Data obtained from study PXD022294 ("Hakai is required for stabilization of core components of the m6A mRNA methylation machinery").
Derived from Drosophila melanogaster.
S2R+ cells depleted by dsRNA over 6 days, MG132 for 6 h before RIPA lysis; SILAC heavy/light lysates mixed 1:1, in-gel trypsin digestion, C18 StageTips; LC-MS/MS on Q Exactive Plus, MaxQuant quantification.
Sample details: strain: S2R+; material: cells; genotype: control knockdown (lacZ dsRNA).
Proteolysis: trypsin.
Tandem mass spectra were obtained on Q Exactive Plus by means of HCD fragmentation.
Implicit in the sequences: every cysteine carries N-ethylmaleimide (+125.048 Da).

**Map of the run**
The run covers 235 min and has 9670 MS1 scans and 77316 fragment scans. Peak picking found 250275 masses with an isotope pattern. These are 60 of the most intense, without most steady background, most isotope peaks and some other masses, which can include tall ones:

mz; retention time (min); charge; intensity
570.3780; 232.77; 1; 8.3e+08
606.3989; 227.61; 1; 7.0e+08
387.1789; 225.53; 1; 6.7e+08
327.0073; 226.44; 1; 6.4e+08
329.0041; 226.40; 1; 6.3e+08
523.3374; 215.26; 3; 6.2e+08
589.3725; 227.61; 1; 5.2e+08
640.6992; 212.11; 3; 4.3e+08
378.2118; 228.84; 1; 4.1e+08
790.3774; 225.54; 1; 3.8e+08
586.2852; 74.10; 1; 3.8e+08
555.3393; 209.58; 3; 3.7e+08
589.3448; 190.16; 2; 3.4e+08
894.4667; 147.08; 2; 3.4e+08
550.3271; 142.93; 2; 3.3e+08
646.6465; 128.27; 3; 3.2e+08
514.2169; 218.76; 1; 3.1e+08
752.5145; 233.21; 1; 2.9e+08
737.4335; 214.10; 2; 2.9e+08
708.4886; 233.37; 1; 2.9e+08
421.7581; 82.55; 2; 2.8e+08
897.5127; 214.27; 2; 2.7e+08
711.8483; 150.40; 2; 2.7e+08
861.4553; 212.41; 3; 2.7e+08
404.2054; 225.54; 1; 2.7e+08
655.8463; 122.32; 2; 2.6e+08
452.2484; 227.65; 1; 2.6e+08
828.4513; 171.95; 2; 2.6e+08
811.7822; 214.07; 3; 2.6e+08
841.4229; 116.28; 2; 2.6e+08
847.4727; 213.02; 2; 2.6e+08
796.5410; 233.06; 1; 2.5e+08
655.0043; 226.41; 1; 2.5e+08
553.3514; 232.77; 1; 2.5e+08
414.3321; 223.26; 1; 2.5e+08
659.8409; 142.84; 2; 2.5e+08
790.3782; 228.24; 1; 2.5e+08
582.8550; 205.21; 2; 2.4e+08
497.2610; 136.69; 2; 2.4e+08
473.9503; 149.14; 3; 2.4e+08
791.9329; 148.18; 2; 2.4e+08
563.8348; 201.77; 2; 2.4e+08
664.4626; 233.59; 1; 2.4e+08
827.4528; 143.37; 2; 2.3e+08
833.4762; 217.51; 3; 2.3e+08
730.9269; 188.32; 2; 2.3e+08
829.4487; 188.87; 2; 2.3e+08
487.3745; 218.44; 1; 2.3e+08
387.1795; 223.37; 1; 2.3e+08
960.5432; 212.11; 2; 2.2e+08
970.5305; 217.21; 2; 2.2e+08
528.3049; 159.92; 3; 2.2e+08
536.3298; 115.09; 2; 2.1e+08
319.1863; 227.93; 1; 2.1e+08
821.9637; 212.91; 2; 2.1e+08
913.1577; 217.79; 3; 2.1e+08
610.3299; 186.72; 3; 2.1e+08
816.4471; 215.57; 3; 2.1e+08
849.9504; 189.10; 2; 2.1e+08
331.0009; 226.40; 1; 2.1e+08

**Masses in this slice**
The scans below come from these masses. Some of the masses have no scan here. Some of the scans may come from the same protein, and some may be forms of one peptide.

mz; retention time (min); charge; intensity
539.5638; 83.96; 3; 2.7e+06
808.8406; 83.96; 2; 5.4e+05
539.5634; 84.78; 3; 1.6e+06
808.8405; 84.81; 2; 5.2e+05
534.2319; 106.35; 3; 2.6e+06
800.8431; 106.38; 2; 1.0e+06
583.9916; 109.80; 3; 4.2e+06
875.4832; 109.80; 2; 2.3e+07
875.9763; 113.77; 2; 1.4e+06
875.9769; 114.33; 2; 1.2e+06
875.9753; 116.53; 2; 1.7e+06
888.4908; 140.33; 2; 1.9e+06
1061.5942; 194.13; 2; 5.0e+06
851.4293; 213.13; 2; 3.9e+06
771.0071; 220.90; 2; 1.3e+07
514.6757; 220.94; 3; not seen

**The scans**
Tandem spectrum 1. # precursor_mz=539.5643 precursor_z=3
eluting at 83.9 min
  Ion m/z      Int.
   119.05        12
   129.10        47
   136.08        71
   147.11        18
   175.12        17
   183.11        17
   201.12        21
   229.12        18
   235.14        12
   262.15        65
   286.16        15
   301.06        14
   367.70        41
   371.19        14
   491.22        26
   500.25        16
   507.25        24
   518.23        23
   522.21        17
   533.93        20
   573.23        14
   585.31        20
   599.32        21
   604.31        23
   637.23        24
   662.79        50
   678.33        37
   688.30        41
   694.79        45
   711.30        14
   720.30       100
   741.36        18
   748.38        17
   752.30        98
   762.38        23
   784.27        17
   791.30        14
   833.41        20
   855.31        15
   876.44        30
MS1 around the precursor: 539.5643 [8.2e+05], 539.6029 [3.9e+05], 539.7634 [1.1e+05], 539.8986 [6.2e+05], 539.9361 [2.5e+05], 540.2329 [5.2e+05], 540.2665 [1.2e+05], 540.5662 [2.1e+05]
What each peak is:
mz,ion
720.30,y11-CH4SO++
752.30,y11++
136.08,imm(Y)
662.79,y10-CH4SO++
129.10,y1-H2O
694.79,y10++
637.23,y4
762.38,b6
518.23,prec-CH4SO+++
599.32,b5
201.12,a2
833.41,b7
229.12,b2
147.11,y1
522.21,y3
784.27,y5
500.25,b4
855.31,y6
791.30,y6-CH4SO
573.23,y4-CH4SO
Candidate: LDDRVYAM[Oxidation]DCM[Oxidation]K
P(correct): 99%
Lower-ranked matches: none

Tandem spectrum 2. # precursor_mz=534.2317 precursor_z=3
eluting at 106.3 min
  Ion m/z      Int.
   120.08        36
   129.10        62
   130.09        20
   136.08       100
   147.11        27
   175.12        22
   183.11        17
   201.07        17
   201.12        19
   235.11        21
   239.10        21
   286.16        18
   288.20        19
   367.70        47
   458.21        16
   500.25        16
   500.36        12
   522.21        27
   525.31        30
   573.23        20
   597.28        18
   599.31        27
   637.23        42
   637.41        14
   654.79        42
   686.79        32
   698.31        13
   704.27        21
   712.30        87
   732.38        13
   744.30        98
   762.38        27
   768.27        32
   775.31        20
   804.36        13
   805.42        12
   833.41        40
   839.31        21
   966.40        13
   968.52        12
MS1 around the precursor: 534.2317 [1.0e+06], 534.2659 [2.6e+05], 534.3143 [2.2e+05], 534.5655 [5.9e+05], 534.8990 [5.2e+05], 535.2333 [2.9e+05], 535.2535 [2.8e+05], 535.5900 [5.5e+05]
Compared with scan 1, this peptide measures about 16.00 Da lighter. Recurring here: scan 1's b4, b5, b6, b7, y1, y3 and y4. Shifted by that mass, divided by the ion's charge: that scan's y5 to 768.27, y6 to 839.31, y10++ to 686.79, y11++ to 744.30.
What each peak is:
mz,ion
136.08,imm(Y)
744.30,y11++
712.30,y11-CH4SO++
129.10,y1-H2O
654.79,y10-CH4SO++
637.23,y4
833.41,b7
686.79,y10++
768.27,y5
147.11,y1
599.31,b5
522.21,y3
762.38,b6
839.31,y6
235.11,int. YA
704.27,y5-CH4SO
775.31,y6-CH4SO
130.09,y1-NH3
573.23,y4-CH4SO
201.12,a2
458.21,y3-CH4SO
500.25,b4
805.42,a7
Candidate: LDDRVYAMDCM[Oxidation]K
P(correct): 99%
Lower-ranked matches: none

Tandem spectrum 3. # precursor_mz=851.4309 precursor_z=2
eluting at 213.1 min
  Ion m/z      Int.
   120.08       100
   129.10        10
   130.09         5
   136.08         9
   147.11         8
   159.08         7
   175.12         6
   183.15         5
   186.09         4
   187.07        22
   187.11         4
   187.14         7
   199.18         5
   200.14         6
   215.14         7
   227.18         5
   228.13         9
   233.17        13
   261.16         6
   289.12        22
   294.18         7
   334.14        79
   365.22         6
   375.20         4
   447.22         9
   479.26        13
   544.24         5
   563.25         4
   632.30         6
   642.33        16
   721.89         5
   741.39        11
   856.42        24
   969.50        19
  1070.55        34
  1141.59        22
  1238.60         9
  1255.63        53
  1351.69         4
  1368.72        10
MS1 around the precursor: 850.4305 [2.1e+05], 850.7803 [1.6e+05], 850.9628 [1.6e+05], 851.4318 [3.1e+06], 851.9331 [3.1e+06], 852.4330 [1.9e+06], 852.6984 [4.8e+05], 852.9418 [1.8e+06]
What each peak is:
mz,ion
120.08,imm(F)
334.14,b3
1255.63,y11
1070.55,y9
856.42,y7
187.07,b2
1141.59,y10
969.50,y8
642.33,y5
479.26,y4
233.17,int. FI-CO
741.39,y6
129.10,y1-H2O
1368.72,y12
1238.60,y11-NH3
228.13,int. IN
136.08,imm(Y)
447.22,b4
147.11,y1
294.18,y2
215.14,int. TI
187.14,int. TI-CO
159.08,a2
632.30,b6
200.14,int. IN-CO
261.16,int. FI
365.22,y3
544.24,b5-NH3
130.09,y1-NH3
186.09,int. NA
375.20,int. FIN
1351.69,y12-NH3
Candidate: DAFINATIDVYNAFK
P(correct): 99%
Lower-ranked matches: none

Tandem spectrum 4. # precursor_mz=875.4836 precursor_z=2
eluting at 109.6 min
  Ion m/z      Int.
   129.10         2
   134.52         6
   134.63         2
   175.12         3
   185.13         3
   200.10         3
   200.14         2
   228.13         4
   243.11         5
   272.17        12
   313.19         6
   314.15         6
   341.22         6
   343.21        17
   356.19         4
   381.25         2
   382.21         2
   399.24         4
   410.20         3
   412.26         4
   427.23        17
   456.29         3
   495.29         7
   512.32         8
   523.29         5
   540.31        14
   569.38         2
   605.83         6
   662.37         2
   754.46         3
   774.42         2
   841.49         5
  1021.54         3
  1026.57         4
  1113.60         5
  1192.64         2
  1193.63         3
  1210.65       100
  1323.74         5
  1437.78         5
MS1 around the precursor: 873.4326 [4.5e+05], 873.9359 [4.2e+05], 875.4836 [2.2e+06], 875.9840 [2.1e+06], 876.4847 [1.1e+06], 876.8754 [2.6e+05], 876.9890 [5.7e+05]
What each peak is:
mz,ion
1210.65,y12
427.23,b4
343.21,y3
540.31,b5
272.17,y2
512.32,a5
605.83,y12++
314.15,int. AQN
313.19,b3
523.29,b5-NH3
841.49,y8
243.11,int. QN
1113.60,y11
1437.78,y14
1323.74,y13
1026.57,y10
356.19,int. QNL
228.13,int. NL
399.24,a4
412.26,int. GQLI
185.13,b2
456.29,y4
410.20,b4-NH3
175.12,y1
200.10,int. AQ
754.46,y7
1193.63,y12-NH3
662.37,y13++
1192.64,y12-H2O
569.38,y5
200.14,int. NL-CO
774.42,y15-H2O++
Candidate: IAQNLPSGQSGQLIAPR
P(correct): 99%
Lower-ranked matches: none

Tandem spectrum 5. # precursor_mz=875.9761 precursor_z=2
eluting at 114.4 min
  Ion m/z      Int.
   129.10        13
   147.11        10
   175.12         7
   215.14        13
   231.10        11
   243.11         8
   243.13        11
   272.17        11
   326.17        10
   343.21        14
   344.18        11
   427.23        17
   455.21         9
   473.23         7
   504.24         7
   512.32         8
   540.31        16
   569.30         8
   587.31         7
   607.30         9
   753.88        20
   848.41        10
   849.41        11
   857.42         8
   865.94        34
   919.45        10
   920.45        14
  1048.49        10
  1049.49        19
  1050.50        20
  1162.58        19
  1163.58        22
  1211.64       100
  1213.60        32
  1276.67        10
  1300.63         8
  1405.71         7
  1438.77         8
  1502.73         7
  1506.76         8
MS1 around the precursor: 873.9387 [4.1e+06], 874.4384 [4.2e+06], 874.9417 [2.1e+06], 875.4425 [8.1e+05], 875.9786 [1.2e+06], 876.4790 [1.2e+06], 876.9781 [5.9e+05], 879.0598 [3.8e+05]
What each peak is:
mz,ion
1211.64,y12
427.23,b4
540.31,b5
343.21,y3
272.17,y2
512.32,a5
1438.77,y14
175.12,y1
Candidate: IAQNLPSGQSGQ[Deamidated]LIAPR
P(correct): 45%
Lower-ranked matches: IAQNLPSGQ[Deamidated]SGQLIAPR (confidence 40%)
Localization is not certain.

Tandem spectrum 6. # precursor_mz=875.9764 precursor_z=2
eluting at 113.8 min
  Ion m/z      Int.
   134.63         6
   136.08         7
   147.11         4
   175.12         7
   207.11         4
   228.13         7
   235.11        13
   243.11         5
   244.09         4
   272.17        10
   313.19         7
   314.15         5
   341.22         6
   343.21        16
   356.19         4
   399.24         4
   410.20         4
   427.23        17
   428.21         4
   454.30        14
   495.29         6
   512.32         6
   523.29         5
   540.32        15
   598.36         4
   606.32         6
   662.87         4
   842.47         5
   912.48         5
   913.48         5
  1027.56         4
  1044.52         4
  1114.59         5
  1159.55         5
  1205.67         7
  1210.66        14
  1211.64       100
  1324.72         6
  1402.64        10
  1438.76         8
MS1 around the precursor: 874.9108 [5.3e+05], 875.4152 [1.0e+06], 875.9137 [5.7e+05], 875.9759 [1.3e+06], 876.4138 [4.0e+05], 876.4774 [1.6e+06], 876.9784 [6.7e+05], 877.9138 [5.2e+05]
Relative to scan 4, this peptide measures about 0.99 Da heavier. Recurring here: scan 4's b3, b4, b5, y1, y2 and y3. Moved by the same mass, divided by the ion's charge: that scan's y8 to 842.47, y10 to 1027.56, y11 to 1114.59, y12 to 1211.64, y12++ to 606.32.
What each peak is:
mz,ion
1211.64,y12
427.23,b4
343.21,y3
540.32,b5
272.17,y2
1438.76,y14
228.13,int. NL
313.19,b3
175.12,y1
1324.72,y13
606.32,y12++
512.32,a5
243.11,int. QN
842.47,y8
314.15,int. AQN
1114.59,y11
523.29,b5-NH3
399.24,a4
410.20,b4-NH3
356.19,int. QNL
662.87,y13++
1027.56,y10
Candidate: IAQNLPSGQSGQ[Deamidated]LIAPR
P(correct): 90%
Lower-ranked matches: none

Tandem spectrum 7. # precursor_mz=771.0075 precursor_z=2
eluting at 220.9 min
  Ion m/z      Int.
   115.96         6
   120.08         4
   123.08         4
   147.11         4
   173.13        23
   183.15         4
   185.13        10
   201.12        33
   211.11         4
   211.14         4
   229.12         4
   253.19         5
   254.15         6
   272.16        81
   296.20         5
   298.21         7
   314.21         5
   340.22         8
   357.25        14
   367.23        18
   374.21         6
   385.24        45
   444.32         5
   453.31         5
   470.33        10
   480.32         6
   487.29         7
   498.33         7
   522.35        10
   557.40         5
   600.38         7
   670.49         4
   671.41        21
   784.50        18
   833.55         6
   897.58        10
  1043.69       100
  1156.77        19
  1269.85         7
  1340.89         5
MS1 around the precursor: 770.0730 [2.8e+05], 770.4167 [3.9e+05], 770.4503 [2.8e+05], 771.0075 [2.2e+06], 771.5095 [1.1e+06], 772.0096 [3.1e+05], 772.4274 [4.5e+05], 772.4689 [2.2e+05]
What each peak is:
mz,ion
1043.69,y9
272.16,b3
385.24,b4
201.12,b2
173.13,a2
671.41,int. PLYILA
1156.77,y10
367.23,b4-H2O
357.25,a4
522.35,y9++
185.13,int. LA
470.33,a5
298.21,int. LAL
498.33,b5
487.29,int. LPLY
1269.85,y11
600.38,int. PLYIL
254.15,b3-H2O
480.32,b5-H2O
374.21,int. PLY
833.55,y7
557.40,y5
1340.89,y12
444.32,y4
211.14,int. LP
147.11,y1
183.15,int. LP-CO
670.49,y6
Candidate: SLALLPLYILALLK
P(correct): 99%
Lower-ranked matches: none

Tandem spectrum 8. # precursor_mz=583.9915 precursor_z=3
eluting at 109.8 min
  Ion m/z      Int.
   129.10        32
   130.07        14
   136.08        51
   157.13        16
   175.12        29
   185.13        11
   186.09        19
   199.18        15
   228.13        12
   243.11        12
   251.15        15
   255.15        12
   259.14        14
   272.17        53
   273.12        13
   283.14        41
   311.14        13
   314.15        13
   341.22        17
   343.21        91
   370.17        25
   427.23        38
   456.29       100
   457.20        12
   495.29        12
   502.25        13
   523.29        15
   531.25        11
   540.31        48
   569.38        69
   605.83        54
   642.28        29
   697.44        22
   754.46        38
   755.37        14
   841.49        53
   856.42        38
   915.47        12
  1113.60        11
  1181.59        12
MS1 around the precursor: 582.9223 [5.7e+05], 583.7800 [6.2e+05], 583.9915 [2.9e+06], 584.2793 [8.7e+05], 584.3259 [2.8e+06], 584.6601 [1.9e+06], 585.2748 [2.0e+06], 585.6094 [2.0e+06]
The same neutral mass as scan 4, at another charge and at about the same time. The peaks in common include scan 4's y2, y3, y4, y5, y7, y8, y11 and y12++.
What each peak is:
mz,ion
456.29,y4
343.21,y3
569.38,y5
605.83,y12++
272.17,y2
841.49,y8
540.31,b5
754.46,y7
427.23,b4
175.12,y1
370.17,int. PSGQ
697.44,y6
186.09,int. GQ
157.13,a2
523.29,b5-NH3
314.15,int. AQN
273.12,int. SGQ
255.15,y2-NH3
243.11,int. QN
228.13,int. NL
1181.59,b12
457.20,int. PSGQS
185.13,b2
1113.60,y11
Candidate: IAQNLPSGQSGQLIAPR
P(correct): 99%
Lower-ranked matches: none

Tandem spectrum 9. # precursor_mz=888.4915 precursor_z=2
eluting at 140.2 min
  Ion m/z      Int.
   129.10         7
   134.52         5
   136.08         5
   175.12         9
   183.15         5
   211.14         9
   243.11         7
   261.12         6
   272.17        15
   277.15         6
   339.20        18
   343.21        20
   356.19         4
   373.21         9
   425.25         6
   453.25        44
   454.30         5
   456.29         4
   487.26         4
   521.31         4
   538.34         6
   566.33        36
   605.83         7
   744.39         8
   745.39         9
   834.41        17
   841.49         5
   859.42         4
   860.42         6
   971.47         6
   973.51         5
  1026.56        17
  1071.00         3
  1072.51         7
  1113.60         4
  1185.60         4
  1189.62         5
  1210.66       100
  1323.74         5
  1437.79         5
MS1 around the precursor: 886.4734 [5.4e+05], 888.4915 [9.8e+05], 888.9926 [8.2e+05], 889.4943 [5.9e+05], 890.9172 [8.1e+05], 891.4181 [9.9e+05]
Against scan 8, this peptide measures about 26.02 Da heavier. Shared peaks include that scan's y1, y2, y3, y4, y8, y11 and y12++. Moved by the same mass: that scan's b2 to 211.14, b4 to 453.25, b5 to 566.33.
What each peak is:
mz,ion
1210.66,y12
453.25,b4
566.33,b5
343.21,y3
339.20,b3
272.17,y2
211.14,b2
175.12,y1
243.11,int. QN
605.83,y12++
538.34,a5
425.25,a4
1437.79,y14
841.49,y8
1323.74,y13
183.15,a2
456.29,y4
356.19,int. QNL
1113.60,y11
Candidate: [Delta:H(2)C(2)]-IAQNLPSGQSGQLIAPR
P(correct): 90%
Lower-ranked matches: none

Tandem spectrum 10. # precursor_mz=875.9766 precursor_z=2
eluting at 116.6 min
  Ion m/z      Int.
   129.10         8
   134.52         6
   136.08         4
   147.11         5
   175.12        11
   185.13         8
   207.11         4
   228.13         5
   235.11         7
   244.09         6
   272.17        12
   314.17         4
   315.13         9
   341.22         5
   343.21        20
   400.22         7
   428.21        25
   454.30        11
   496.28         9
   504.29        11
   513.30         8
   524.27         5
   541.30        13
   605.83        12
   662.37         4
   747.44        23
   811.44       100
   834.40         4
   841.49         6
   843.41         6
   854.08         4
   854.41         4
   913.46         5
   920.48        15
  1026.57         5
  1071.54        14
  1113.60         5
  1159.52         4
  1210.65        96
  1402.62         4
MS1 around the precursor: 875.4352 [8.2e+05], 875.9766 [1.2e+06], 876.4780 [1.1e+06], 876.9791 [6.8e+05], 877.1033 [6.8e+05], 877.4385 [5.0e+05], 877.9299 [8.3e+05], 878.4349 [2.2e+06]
The same precursor as scan 6, but 3 min later. A modification may sit on another residue here, which would move the fragments between the two sites. Recurring here: scan 6's y1, y2 and y3.
What each peak is:
mz,ion
1210.65,y12
428.21,b4
343.21,y3
541.30,b5
272.17,y2
605.83,y12++
175.12,y1
315.13,int. AQ[Deamidated]N
185.13,b2
513.30,a5
400.22,a4
244.09,int. Q[Deamidated]N
841.49,y8
228.13,int. NL
1113.60,y11
524.27,b5-NH3
1026.57,y10
314.17,b3
662.37,y13++
Candidate: IAQ[Deamidated]NLPSGQSGQLIAPR
P(correct): 98%
Lower-ranked matches: none

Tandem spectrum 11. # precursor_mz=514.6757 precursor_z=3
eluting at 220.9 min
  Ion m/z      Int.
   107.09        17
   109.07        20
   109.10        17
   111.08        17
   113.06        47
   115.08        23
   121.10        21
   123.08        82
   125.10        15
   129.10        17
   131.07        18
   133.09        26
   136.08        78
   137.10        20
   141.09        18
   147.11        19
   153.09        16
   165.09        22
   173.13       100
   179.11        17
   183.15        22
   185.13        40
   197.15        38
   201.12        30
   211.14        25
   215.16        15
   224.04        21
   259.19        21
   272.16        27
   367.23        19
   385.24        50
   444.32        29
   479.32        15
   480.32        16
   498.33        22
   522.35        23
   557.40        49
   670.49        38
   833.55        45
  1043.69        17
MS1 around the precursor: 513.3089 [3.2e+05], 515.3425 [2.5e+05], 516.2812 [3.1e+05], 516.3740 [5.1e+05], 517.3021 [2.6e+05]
What each peak is:
mz,ion
173.13,a2
136.08,imm(Y)
385.24,b4
557.40,y5
833.55,y7
185.13,int. LA
670.49,y6
201.12,b2
444.32,y4
272.16,b3
211.14,int. LP
522.35,y9++
183.15,int. LP-CO
498.33,b5
147.11,y1
367.23,b4-H2O
129.10,y1-H2O
1043.69,y9
480.32,b5-H2O
Candidate: SLALLPLYILALLK as its M+1 isotope
P(correct): 99%
Lower-ranked matches: none

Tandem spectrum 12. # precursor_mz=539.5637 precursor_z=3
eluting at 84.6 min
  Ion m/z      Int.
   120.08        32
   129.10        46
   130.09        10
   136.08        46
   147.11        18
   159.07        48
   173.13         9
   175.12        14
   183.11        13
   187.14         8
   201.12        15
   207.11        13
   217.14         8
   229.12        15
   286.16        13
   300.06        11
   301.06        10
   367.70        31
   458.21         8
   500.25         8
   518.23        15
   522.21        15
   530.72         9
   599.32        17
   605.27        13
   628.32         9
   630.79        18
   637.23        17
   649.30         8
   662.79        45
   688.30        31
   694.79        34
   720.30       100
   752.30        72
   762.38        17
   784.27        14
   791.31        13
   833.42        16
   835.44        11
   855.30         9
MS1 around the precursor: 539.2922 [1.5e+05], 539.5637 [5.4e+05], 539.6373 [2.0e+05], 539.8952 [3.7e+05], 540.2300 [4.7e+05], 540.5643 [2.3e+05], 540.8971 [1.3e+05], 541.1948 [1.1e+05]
The same precursor as scan 1. Recurring here: scan 1's b7, y1, y3, y4, y5, y6, y10++ and y11++.
What each peak is:
mz,ion
720.30,y11-CH4SO++
752.30,y11++
136.08,imm(Y)
129.10,y1-H2O
662.79,y10-CH4SO++
694.79,y10++
147.11,y1
637.23,y4
762.38,b6
599.32,b5
833.42,b7
518.23,prec-CH4SO+++
522.21,y3
229.12,b2
201.12,a2
784.27,y5
791.31,y6-CH4SO
130.09,y1-NH3
855.30,y6
500.25,b4
458.21,y3-CH4SO
Candidate: LDDRVYAM[Oxidation]DCM[Oxidation]K
P(correct): 99%
Lower-ranked matches: none

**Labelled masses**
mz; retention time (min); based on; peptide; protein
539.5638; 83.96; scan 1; LDDRVYAM[Oxidation]DCM[Oxidation]K; Sec24AB
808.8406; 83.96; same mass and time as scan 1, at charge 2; LDDRVYAM[Oxidation]DCM[Oxidation]K; Sec24AB
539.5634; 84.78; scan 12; LDDRVYAM[Oxidation]DCM[Oxidation]K; Sec24AB
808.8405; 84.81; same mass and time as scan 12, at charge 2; LDDRVYAM[Oxidation]DCM[Oxidation]K; Sec24AB
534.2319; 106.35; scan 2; LDDRVYAMDCM[Oxidation]K; Sec24AB
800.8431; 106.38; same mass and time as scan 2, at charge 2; LDDRVYAMDCM[Oxidation]K; Sec24AB
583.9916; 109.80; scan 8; IAQNLPSGQSGQLIAPR; Sec24AB
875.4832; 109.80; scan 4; IAQNLPSGQSGQLIAPR; Sec24AB
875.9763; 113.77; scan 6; IAQNLPSGQSGQ[Deamidated]LIAPR; Sec24AB
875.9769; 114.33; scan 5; IAQNLPSGQSGQ[Deamidated]LIAPR (site uncertain); Sec24AB
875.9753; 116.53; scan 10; IAQ[Deamidated]NLPSGQSGQLIAPR; Sec24AB
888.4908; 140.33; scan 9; [Delta:H(2)C(2)]-IAQNLPSGQSGQLIAPR; Sec24AB
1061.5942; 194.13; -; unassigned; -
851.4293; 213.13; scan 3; DAFINATIDVYNAFK; Sec24AB
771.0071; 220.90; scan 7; SLALLPLYILALLK; Sec24AB
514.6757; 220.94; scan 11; SLALLPLYILALLK as its M+1 isotope; Sec24AB

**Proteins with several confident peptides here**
- Scans 1, 2, 3, 4, 5, 6, 7, 8, 9, 10, 11 and 12: 4 peptides of Secretory 24AB, isoform A (Sec24AB, A1Z813). These scans cover residues 945-990 and 1002-1013 of its 1184 residues.